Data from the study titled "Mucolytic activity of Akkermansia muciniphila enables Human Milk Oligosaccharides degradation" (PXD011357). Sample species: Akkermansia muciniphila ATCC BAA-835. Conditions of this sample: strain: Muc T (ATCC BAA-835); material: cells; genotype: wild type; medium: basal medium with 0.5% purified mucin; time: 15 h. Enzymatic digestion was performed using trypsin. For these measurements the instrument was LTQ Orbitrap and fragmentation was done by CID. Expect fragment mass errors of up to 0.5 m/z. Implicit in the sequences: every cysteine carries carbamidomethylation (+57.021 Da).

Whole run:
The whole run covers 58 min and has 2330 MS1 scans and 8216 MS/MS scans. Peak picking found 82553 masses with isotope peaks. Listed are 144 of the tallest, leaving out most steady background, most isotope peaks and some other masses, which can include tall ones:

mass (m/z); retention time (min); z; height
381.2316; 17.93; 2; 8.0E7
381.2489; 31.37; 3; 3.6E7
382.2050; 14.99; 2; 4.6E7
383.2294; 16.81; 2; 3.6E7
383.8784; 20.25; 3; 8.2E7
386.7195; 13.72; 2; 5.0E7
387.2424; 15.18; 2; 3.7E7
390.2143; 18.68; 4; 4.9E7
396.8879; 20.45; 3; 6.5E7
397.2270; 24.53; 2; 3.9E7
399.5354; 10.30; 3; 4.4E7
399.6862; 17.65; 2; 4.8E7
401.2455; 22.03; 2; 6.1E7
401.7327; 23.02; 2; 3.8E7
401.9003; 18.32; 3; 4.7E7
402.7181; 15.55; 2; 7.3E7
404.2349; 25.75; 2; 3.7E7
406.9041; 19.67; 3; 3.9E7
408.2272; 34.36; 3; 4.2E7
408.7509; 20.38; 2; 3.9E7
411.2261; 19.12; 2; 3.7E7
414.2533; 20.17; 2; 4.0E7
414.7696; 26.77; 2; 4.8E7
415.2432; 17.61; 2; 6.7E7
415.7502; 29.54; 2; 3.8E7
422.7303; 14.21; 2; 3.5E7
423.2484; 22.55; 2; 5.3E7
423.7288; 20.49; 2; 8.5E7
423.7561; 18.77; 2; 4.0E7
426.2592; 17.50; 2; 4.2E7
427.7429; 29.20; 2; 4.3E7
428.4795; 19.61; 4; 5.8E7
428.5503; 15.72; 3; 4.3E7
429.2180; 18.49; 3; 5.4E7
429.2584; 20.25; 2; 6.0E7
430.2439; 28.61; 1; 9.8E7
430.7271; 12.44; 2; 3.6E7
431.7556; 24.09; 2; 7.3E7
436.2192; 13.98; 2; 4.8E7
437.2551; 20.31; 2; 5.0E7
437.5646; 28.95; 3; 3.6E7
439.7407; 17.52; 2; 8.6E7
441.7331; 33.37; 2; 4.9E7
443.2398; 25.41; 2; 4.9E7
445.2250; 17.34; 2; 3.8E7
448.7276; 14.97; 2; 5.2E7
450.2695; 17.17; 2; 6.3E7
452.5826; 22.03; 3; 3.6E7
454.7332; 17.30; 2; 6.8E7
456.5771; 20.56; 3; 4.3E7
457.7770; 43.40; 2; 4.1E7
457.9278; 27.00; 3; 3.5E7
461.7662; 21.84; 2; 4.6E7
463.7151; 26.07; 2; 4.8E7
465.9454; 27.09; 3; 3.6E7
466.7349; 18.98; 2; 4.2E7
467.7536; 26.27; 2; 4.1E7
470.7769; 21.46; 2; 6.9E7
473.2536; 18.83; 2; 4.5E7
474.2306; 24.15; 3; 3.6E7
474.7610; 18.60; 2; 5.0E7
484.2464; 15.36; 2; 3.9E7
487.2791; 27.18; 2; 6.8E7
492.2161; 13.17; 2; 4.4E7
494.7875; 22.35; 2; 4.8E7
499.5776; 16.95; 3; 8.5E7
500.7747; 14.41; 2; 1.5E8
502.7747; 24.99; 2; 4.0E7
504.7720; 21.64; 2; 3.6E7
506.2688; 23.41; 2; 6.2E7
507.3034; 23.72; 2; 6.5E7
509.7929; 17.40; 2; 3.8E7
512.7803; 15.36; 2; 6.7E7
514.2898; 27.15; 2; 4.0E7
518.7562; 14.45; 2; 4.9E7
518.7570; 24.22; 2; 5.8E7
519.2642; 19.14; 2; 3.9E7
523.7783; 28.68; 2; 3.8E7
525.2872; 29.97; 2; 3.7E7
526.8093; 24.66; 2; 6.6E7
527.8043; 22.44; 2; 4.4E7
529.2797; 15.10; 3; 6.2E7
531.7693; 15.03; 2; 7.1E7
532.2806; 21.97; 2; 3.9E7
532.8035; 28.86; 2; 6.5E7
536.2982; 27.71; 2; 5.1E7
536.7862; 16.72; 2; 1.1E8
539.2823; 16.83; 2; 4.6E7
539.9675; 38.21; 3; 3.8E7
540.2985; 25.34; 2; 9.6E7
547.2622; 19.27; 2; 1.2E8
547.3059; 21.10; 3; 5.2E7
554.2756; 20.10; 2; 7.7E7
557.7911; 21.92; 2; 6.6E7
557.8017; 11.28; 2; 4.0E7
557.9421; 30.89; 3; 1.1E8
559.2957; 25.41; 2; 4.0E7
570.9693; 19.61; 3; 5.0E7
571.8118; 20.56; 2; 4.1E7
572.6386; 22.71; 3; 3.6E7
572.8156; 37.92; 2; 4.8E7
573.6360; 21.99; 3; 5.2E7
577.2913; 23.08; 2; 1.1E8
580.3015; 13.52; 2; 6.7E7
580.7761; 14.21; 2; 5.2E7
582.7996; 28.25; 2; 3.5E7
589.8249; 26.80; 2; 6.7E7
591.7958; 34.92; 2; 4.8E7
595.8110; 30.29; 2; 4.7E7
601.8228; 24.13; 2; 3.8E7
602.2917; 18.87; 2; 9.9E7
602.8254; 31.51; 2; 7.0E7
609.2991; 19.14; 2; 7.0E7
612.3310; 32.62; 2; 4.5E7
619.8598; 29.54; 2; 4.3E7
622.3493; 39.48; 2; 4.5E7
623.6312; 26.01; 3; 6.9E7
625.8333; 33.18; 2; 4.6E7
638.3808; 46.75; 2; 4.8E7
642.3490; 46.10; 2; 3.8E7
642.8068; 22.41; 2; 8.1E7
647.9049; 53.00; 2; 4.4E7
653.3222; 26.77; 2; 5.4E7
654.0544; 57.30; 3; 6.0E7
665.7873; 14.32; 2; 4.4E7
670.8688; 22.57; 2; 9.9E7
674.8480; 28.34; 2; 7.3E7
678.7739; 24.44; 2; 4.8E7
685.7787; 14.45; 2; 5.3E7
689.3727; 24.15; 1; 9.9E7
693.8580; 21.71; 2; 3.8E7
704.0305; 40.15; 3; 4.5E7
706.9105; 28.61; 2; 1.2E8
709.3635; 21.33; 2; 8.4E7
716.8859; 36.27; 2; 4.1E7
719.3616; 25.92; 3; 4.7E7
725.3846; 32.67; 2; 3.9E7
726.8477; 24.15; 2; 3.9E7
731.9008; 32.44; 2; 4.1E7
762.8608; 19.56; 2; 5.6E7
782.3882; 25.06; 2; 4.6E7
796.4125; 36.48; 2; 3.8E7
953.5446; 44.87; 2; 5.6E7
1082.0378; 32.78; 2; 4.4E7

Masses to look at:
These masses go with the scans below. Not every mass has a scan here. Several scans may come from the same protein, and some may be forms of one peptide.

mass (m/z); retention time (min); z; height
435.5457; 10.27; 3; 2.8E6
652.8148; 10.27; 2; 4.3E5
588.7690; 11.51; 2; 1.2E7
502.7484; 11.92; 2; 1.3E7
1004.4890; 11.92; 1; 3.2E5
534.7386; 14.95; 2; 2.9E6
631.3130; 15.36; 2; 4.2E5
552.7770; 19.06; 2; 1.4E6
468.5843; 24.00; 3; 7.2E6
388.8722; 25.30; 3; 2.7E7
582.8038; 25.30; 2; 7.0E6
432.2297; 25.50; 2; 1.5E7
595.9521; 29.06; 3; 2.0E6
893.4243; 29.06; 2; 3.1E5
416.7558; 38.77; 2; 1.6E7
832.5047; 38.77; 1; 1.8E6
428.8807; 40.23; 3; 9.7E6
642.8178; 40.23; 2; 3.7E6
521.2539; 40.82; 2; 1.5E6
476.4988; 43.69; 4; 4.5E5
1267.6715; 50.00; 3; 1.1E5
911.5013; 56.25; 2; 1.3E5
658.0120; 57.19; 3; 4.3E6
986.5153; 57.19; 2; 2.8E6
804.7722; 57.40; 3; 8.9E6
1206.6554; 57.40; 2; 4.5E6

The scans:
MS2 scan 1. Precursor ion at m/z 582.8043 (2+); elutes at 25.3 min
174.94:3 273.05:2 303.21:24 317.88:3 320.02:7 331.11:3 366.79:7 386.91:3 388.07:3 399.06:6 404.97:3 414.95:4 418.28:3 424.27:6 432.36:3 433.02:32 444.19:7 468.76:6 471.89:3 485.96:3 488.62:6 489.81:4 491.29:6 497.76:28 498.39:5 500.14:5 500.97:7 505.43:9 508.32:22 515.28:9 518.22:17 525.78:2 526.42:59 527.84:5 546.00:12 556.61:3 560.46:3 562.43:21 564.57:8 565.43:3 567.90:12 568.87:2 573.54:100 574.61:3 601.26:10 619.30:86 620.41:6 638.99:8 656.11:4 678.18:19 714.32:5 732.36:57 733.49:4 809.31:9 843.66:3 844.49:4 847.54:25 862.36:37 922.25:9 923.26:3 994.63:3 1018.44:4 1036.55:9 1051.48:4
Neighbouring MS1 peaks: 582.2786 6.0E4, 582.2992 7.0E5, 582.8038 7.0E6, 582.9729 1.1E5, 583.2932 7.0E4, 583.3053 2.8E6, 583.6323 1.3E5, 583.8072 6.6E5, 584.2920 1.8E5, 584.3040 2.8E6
Fragment ions: 303.21 y2; 418.28 y3; 505.43 y4; 562.43 y5; 619.30 y6; 732.36 y7; 366.79 y7^2; 847.54 y8; 497.76 y9^2; 1051.48 y10; 526.42 y10^2; 433.02 b4; 862.36 b9; 1018.44 b10; 601.26 y6-H2O; 714.32 y7-H2O; 844.49 b9-H2O; 573.54 p-H2O^2; 620.41 y6+i; 733.49 y7+i
Best hit: IGFDLGGSDRK
Confidence: 99%

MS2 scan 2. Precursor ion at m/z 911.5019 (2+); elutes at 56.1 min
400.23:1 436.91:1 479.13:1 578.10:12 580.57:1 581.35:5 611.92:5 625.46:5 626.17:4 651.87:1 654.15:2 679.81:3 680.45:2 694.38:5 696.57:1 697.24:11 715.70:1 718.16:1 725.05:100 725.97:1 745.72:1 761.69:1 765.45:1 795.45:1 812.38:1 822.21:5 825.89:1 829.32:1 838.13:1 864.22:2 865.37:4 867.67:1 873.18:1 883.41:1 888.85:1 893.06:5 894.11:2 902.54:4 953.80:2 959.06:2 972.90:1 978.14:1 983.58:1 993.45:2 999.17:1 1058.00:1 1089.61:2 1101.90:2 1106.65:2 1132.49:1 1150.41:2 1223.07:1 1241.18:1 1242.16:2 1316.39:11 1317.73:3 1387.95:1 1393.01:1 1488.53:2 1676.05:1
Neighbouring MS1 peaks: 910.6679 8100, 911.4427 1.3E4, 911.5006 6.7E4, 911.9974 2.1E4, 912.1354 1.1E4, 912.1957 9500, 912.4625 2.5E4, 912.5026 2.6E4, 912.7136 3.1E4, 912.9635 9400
Fragment ions: 581.35 y5; 694.38 y6; 864.22 y8; 993.45 y9; 1106.65 y10; 1316.39 y12; 1089.61 y10-NH3; 902.54 p-H2O^2
Best hit: WFTAPILEGLLPHAEK
Confidence: 90%

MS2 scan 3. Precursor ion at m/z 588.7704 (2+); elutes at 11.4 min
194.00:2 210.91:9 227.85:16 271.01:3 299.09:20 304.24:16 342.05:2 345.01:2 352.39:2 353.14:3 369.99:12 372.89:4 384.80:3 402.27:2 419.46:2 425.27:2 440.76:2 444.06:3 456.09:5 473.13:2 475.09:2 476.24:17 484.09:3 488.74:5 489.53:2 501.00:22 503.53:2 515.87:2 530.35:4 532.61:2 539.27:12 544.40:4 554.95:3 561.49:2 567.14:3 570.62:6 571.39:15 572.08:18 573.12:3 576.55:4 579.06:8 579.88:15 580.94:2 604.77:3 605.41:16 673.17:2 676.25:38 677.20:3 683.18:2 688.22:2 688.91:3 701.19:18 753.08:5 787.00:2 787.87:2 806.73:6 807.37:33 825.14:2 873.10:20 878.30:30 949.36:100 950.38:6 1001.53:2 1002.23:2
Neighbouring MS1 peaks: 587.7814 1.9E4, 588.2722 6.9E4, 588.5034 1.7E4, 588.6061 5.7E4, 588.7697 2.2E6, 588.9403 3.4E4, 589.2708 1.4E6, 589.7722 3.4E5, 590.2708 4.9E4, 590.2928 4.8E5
Fragment ions: 304.24 y2; 476.24 y4; 605.41 y5; 676.25 y6; 807.37 y7; 878.30 y8; 949.36 y9; 475.09 y9^2; 539.27 y10^2; 227.85 b2; 299.09 b3; 369.99 b4; 501.00 b5; 572.08 b6; 701.19 b7; 873.10 b9; 210.91 b2-NH3; 353.14 b4-NH3; 484.09 b5-NH3; 271.01 a3; 342.05 a4; 579.88 p-H2O^2; 573.12 b6+i; 677.20 y6+i; 950.38 y9+i
Best hit: VQAAMAEGDER
Confidence: 99%

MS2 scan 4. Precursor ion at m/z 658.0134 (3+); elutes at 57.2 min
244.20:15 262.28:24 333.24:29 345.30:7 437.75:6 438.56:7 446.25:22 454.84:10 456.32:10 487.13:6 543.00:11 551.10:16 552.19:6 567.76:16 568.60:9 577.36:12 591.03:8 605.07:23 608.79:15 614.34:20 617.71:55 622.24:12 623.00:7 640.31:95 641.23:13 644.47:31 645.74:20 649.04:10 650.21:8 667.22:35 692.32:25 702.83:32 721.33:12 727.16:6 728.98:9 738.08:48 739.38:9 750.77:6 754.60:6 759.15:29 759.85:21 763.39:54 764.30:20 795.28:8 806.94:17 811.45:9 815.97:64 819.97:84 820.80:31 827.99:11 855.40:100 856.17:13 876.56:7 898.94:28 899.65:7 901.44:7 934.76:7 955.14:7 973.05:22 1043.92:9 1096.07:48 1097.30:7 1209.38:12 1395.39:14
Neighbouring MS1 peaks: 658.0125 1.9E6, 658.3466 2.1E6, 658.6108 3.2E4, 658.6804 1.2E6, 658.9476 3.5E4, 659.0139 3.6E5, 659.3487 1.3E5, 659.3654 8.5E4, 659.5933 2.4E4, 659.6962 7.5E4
Fragment ions: 262.28 y2; 333.24 y3; 446.25 y4; 577.36 y5; 692.32 y6; 763.39 y7; 876.56 y8; 617.71 y12^2; 702.83 y14^2; 759.85 y15^2; 815.97 y16^2; 667.22 b7; 795.28 b9; 899.65 b19^2; 244.20 y2-H2O; 608.79 y12-H2O^2; 644.47 y13-H2O^2; 806.94 y16-H2O^2; 721.33 b8-NH3; 811.45 b17-H2O^2; 764.30 y7+i
Best hit: GGNIILVAGDDAIADMLASR
Confidence: 99%

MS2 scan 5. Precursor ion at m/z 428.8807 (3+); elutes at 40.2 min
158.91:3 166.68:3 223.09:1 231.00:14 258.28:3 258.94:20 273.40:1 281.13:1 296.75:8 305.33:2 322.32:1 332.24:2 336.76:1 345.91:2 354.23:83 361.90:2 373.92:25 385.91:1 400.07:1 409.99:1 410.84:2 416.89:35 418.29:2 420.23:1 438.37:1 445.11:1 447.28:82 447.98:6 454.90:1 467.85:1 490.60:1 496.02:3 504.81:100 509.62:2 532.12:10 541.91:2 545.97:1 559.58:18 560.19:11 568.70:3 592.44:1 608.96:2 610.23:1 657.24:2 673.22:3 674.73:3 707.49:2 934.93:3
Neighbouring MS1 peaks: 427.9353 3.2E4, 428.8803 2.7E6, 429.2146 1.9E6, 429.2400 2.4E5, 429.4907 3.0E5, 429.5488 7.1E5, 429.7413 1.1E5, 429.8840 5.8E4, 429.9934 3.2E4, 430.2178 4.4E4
Fragment ions: 166.68 y3^2; 296.75 y5^2; 354.23 y6^2; 447.28 y7^2; 504.81 y8^2; 258.28 y2-NH3; 258.94 b2-H2O; 560.19 b4-H2O; 158.91 immonium W
Best hit: EFDWDFIGKK
Confidence: 99%

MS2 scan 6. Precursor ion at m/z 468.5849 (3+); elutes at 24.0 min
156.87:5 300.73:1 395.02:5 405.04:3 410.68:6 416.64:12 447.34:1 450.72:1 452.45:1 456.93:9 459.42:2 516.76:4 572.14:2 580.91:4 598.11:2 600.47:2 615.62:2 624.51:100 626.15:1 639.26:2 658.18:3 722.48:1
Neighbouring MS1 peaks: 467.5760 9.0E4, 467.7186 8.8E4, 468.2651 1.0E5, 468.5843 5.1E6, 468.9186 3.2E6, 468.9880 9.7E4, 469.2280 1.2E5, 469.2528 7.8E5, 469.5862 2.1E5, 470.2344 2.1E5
Fragment ions: 395.02 y7^2; 516.76 y9^2; 580.91 y10^2; 624.51 y11^2; 416.64 y11^3; 156.87 b2; 598.11 b6-H2O
Best hit: GVSQEDIEKTLGK
Confidence: 99%

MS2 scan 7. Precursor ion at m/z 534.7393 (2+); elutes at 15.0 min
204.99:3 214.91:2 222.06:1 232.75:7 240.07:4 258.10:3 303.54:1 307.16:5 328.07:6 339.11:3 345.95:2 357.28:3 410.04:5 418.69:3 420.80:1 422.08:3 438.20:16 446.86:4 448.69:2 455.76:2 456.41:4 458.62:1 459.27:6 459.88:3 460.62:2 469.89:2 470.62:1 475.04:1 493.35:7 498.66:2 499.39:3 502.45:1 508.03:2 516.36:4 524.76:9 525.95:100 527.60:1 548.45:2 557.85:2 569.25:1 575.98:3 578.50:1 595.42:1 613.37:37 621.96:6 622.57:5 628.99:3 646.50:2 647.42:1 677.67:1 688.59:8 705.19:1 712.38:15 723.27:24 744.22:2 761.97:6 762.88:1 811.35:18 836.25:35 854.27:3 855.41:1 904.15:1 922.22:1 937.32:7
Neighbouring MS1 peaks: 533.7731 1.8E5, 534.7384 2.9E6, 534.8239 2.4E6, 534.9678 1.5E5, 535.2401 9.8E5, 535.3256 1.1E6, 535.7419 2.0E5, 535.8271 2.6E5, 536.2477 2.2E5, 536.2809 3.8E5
Fragment ions: 307.16 y2; 422.08 y3; 723.27 y6; 836.25 y7; 418.69 y7^2; 937.32 y8; 575.98 b5; 328.07 b3-H2O; 204.99 a2; 525.95 p-H2O^2
Best hit: MTITEADCK
Confidence: 99%

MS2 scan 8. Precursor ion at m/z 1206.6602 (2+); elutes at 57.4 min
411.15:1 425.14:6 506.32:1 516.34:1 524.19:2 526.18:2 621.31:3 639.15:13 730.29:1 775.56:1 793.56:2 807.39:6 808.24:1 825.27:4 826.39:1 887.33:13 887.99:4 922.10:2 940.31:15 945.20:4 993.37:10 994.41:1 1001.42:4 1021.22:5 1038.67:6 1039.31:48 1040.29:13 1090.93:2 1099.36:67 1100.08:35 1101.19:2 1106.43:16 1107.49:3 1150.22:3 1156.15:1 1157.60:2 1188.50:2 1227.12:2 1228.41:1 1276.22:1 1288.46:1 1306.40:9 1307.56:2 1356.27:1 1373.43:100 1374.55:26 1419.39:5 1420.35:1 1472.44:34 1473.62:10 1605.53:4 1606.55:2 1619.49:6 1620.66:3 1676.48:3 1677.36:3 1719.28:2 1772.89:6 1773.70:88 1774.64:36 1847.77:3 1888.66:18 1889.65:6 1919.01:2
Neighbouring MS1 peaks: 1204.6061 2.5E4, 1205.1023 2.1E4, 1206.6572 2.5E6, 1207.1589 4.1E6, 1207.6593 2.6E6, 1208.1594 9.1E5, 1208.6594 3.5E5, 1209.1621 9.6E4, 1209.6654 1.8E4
Fragment ions: 807.39 y7; 993.37 y8; 1106.43 y9; 1373.43 y12; 1472.44 y13; 1619.49 y14; 1676.48 y15; 1773.70 y16; 887.33 y16^2; 1888.66 y17; 1001.42 y18^2; 1099.36 y20^2; 524.19 b5; 639.15 b6; 940.31 b9; 1039.31 b10; 1306.40 b13; 1419.39 b14; 1605.53 b15; 1847.77 b17; 1919.01 b18; 1188.50 y10-NH3; 621.31 b6-H2O; 922.10 b9-H2O; 1021.22 b10-H2O; 1288.46 b13-H2O; 808.24 y7+i; 994.41 y8+i; 1040.29 b10+i; 1107.49 y9+i; 1307.56 b13+i; 1374.55 y12+i; 1420.35 b14+i; 1473.62 y13+i; 1606.55 b15+i; 1620.66 y14+i; 1677.36 y15+i; 1774.64 y16+i; 1889.65 y17+i
Best hit: ITPVLDPGFVPAVLWNQAFEAK
Confidence: 99%

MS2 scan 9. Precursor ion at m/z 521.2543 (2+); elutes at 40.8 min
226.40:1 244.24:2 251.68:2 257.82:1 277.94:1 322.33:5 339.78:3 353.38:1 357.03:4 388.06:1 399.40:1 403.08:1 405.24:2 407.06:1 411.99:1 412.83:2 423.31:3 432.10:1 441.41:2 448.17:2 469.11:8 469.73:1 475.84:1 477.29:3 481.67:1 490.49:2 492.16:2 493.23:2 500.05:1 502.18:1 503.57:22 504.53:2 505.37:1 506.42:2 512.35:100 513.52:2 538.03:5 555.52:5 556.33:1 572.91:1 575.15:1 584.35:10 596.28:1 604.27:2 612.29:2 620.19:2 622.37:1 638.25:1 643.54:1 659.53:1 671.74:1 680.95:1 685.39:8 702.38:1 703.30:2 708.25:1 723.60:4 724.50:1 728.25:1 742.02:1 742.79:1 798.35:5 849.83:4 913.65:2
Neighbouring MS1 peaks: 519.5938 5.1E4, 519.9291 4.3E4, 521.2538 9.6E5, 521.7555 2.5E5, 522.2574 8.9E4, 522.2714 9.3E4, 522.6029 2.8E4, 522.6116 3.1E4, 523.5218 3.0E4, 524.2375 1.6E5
Fragment ions: 322.33 y2; 584.35 y4; 685.39 y5; 798.35 y6; 357.03 b3; 703.30 b6-NH3; 512.35 p-H2O^2
Best hit: QDLTDFFR
Confidence: 99%

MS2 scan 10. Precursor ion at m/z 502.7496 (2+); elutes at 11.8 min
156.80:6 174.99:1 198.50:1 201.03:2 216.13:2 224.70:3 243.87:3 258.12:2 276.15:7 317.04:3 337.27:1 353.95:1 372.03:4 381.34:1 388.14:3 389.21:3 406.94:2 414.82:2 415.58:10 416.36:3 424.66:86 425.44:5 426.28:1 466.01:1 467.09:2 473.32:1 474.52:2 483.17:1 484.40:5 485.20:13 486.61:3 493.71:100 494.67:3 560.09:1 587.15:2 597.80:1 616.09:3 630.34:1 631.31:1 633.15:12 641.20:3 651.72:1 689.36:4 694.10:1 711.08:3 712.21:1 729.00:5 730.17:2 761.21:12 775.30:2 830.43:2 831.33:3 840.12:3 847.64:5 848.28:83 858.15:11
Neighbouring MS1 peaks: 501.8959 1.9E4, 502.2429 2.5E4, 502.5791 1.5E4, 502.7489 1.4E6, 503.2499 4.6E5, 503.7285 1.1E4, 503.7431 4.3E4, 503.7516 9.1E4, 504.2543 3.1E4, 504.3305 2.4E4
Against scan 6, this peptide measures about 399.25 Da lighter. Recurring here: scan 6's b2. Moved by the same mass, divided by the ion's charge: scan 6's y9^2 to 317.04 (y5^2 here), y11^2 to 424.66 (y7^2 here).
Fragment ions: 276.15 y2; 633.15 y5; 317.04 y5^2; 761.21 y6; 848.28 y7; 424.66 y7^2; 156.80 b2; 243.87 b3; 729.00 b7; 858.15 b8; 258.12 y2-H2O; 831.33 y7-NH3; 415.58 y7-H2O^2; 711.08 b7-H2O; 840.12 b8-H2O; 216.13 a3; 493.71 p-H2O^2; 730.17 b7+i
Best hit: GVSQEDIEK
Confidence: 99%

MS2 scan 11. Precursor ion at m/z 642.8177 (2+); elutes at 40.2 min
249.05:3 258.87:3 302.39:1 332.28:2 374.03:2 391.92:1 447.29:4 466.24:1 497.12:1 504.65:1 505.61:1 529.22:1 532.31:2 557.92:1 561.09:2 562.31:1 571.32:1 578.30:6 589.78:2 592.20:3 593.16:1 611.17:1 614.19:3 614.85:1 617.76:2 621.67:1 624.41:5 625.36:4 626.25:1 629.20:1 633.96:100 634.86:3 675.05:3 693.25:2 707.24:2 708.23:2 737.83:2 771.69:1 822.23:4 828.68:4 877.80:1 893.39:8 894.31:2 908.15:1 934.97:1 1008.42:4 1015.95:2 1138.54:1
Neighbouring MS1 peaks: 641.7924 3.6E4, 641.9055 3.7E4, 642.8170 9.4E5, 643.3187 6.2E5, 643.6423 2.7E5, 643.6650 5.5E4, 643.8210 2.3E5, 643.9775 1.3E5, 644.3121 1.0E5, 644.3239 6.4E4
Fragment ions: 332.28 y3; 592.20 y5; 893.39 y7; 447.29 y7^2; 1008.42 y8; 258.87 b2-H2O; 675.05 b5-H2O; 822.23 b6-H2O; 249.05 a2; 633.96 p-H2O^2; 593.16 y5+i; 894.31 y7+i
Best hit: EFDWDFIGKK
Confidence: 99%

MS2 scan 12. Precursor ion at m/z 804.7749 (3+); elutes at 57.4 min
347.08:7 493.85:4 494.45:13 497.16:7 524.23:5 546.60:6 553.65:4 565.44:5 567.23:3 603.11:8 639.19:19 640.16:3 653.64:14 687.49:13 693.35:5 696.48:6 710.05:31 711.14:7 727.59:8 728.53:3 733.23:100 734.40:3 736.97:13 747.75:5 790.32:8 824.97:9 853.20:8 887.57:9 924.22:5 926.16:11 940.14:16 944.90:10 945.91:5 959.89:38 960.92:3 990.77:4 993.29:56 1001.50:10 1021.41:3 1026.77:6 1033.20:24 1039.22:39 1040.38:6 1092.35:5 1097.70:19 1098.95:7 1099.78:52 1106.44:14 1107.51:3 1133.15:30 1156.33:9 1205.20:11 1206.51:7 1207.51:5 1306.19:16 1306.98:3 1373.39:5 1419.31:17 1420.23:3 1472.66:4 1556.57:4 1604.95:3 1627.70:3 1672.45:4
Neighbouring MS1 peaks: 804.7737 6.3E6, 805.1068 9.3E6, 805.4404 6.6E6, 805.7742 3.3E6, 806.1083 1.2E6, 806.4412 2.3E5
Same neutral mass as scan 8, at another charge and at about the same time. Shared peaks include that scan's b10, y8, y9, y12, y13, y16^2, y18^2 and y20^2.
Fragment ions: 693.35 y6; 993.29 y8; 497.16 y8^2; 1106.44 y9; 553.65 y9^2; 1205.20 y10; 603.11 y10^2; 1373.39 y12; 687.49 y12^2; 1472.66 y13; 736.97 y13^2; 887.57 y16^2; 944.90 y17^2; 1001.50 y18^2; 1099.78 y20^2; 524.23 b5; 639.19 b6; 940.14 b9; 1039.22 b10; 653.64 b13^2; 710.05 b14^2; 959.89 b18^2; 1033.20 b19^2; 1097.70 b20^2; 790.32 y7-NH3; 1021.41 b10-H2O; 640.16 b6+i; 1040.38 b10+i; 1107.51 y9+i
Best hit: ITPVLDPGFVPAVLWNQAFEAK
Confidence: 99%

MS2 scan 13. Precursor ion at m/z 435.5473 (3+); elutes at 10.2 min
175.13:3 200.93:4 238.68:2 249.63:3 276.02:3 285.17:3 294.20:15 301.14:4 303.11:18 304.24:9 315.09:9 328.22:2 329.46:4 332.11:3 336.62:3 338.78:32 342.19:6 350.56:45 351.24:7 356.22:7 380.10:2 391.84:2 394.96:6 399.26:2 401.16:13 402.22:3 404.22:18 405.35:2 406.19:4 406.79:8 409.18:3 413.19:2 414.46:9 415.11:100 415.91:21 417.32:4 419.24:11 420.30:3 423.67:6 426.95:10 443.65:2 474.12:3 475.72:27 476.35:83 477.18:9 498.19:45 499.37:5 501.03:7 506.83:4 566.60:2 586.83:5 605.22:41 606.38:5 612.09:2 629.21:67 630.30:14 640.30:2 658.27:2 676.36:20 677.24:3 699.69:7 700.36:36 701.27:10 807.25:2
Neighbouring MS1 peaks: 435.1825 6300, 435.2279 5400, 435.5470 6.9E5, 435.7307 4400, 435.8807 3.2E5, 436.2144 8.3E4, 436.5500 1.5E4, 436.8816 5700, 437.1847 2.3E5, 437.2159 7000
Relative to scan 3, the neutral mass is about 128.09 Da heavier. Recurring here: scan 3's y4, y5, y6 and y7. Moved by the same mass: scan 3's b2 to 356.22 (b3 here), b4 to 498.19 (b5 here), b5 to 629.21 (b6 here), b6 to 700.36 (b7 here).
Fragment ions: 175.13 y1; 419.24 y3; 476.35 y4; 605.22 y5; 303.11 y5^2; 676.36 y6; 338.78 y6^2; 807.25 y7; 404.22 y7^2; 356.22 b3; 498.19 b5; 629.21 b6; 315.09 b6^2; 700.36 b7; 350.56 b7^2; 415.11 b8^2; 401.16 y3-H2O; 409.18 b4-H2O; 328.22 a3; 420.30 y3+i; 477.18 y4+i; 499.37 b5+i; 606.38 y5+i; 630.30 b6+i; 677.24 y6+i; 701.27 b7+i
Best hit: KVQAAMAEGDER
Confidence: 99%

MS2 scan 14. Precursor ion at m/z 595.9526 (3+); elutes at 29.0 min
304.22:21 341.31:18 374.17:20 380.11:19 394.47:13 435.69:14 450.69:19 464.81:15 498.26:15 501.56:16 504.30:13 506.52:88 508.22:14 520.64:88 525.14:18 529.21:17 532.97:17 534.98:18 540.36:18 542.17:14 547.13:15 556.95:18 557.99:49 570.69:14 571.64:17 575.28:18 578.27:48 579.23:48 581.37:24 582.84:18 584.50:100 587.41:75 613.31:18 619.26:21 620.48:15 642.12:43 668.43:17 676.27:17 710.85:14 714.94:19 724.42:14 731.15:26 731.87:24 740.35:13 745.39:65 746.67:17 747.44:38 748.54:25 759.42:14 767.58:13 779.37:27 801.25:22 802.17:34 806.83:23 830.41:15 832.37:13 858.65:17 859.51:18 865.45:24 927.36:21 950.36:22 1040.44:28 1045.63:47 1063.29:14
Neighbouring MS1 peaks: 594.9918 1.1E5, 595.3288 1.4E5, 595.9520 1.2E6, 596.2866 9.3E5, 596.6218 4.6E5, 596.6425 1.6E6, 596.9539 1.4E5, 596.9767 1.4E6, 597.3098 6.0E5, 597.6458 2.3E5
Fragment ions: 304.22 y2; 619.26 y5; 747.44 y6; 557.99 y14^3; 341.31 b3; 520.64 b9^2; 584.50 b10^2; 504.30 y4 or b4; 642.12 y11^2 or b11^2
Best hit: DPQYHIDGIQDSLER
Confidence: 95%

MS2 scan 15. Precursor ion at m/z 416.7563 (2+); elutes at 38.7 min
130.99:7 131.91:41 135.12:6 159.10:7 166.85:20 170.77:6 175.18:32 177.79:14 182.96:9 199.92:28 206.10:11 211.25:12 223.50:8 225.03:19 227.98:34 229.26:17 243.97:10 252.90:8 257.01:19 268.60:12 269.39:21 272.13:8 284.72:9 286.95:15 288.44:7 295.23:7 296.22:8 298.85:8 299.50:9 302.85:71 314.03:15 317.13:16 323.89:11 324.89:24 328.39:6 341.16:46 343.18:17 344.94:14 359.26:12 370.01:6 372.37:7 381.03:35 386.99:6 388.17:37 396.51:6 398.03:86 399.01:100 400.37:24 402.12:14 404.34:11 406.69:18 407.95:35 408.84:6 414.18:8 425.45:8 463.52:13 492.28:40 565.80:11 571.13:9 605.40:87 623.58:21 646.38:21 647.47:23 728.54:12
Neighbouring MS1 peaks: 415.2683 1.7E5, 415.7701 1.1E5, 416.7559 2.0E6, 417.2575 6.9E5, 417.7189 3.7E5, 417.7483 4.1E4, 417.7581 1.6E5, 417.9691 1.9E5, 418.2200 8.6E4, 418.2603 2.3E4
Fragment ions: 175.18 y1; 492.28 y4; 605.40 y5; 227.98 b2; 341.16 b3; 407.95 p-H2O^2
Best hit: NLLFLGR
Confidence: 95%

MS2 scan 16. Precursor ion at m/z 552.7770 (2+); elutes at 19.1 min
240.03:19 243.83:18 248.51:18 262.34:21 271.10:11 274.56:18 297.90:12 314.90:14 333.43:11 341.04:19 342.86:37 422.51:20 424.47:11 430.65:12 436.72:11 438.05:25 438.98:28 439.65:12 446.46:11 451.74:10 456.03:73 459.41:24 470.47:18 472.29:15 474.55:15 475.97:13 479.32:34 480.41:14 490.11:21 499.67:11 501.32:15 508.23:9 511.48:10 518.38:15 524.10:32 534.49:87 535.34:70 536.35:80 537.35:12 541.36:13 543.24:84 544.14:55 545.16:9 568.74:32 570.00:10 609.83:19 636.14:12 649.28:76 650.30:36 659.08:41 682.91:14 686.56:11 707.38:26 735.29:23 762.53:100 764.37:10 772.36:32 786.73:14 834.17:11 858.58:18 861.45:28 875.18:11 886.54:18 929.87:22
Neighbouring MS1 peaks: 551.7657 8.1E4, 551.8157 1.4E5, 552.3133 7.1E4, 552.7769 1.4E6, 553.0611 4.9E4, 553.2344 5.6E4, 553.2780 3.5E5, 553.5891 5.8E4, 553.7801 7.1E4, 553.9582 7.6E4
Fragment ions: 262.34 y2; 536.35 y4; 649.28 y5; 762.53 y6; 861.45 y7; 537.35 y4+i; 650.30 y5+i
Best hit: DGAVLINCSR
Confidence: 99%

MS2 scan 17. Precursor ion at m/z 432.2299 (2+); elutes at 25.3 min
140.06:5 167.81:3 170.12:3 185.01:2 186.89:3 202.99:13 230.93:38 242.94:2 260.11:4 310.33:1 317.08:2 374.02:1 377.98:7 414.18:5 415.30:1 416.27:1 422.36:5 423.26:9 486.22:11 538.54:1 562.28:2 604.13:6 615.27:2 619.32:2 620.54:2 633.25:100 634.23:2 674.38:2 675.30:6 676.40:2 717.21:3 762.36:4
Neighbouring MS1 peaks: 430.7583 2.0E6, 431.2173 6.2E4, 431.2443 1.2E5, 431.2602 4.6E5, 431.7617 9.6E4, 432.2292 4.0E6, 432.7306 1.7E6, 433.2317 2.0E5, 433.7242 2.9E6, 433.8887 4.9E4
Fragment ions: 260.11 y2; 486.22 y4; 633.25 y5; 762.36 y6; 230.93 b2; 377.98 b3; 604.13 b5; 717.21 b6; 615.27 y5-H2O; 202.99 a2; 423.26 p-H2O^2; 634.23 y5+i
Best hit: TEFPELK
Confidence: 98%

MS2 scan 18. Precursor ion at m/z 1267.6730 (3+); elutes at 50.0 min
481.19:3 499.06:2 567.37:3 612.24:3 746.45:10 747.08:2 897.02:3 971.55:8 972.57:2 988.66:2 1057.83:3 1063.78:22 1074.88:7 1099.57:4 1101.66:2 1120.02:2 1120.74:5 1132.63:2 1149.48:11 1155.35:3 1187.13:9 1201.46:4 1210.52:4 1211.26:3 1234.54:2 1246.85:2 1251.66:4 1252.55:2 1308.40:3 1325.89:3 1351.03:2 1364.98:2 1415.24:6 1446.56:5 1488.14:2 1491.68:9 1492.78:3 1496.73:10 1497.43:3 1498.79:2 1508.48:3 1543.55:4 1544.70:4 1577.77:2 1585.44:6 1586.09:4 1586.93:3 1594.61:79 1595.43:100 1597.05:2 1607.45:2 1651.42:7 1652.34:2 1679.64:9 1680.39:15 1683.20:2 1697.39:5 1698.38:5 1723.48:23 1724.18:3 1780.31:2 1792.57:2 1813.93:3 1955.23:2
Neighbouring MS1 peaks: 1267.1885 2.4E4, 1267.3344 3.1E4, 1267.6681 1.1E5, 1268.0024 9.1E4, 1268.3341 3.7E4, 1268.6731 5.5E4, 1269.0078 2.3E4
Fragment ions: no assignments
Best hit: unassigned

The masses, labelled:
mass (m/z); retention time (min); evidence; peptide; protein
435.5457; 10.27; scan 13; KVQAAMAEGDER; ROK family protein (B2UPF0)
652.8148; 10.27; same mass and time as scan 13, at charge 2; KVQAAMAEGDER; ROK family protein (B2UPF0)
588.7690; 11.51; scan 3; VQAAMAEGDER; ROK family protein (B2UPF0)
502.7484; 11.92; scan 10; GVSQEDIEK; ROK family protein (B2UPF0)
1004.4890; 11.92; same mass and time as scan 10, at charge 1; GVSQEDIEK; ROK family protein (B2UPF0)
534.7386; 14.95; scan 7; MTITEADCK; Putative lipoprotein (B2UP41)
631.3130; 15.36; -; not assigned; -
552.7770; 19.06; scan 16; DGAVLINCSR; D-3-phosphoglycerate dehydrogenase (B2UQ07)
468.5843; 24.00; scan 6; GVSQEDIEKTLGK; ROK family protein (B2UPF0)
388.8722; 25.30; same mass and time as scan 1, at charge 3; IGFDLGGSDRK; ROK family protein (B2UPF0)
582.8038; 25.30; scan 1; IGFDLGGSDRK; ROK family protein (B2UPF0)
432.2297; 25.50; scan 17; TEFPELK; ROK family protein (B2UPF0)
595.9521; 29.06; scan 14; DPQYHIDGIQDSLER; ROK family protein (B2UPF0)
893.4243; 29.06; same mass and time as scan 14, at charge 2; DPQYHIDGIQDSLER; ROK family protein (B2UPF0)
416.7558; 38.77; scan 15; NLLFLGR; ROK family protein (B2UPF0)
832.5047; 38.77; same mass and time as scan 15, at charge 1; NLLFLGR; ROK family protein (B2UPF0)
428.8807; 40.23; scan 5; EFDWDFIGKK; ROK family protein (B2UPF0)
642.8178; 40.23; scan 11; EFDWDFIGKK; ROK family protein (B2UPF0)
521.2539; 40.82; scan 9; QDLTDFFR; Putative lipoprotein (B2UP41)
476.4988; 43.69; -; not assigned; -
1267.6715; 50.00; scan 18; not assigned; -
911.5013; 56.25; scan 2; WFTAPILEGLLPHAEK; D-3-phosphoglycerate dehydrogenase (B2UQ07)
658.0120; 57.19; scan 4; GGNIILVAGDDAIADMLASR; ROK family protein (B2UPF0)
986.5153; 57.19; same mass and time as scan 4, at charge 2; GGNIILVAGDDAIADMLASR; ROK family protein (B2UPF0)
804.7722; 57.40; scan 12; ITPVLDPGFVPAVLWNQAFEAK; ROK family protein (B2UPF0)
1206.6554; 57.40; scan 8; ITPVLDPGFVPAVLWNQAFEAK; ROK family protein (B2UPF0)

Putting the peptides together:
- Scans 1, 3, 4, 5, 6, 8, 10, 11, 12, 13, 14, 15 and 17: 11 peptides of ROK family protein (Amuc_0590, B2UPF0). These scans cover residues 7-28, 83-102, 110-119, 154-164, 188-202, 234-246, 364-375, 402-408 and 428-434 of its 460 residues.
- Scans 2 and 16: 2 peptides of D-3-phosphoglycerate dehydrogenase (Amuc_0705, B2UQ07). These scans cover residues 221-230 and 358-373 of its 523 residues.
- Scans 7 and 9: 2 peptides of Putative lipoprotein (Amuc_2001, B2UP41). These scans cover residues 528-535 and 555-563 of its 679 residues.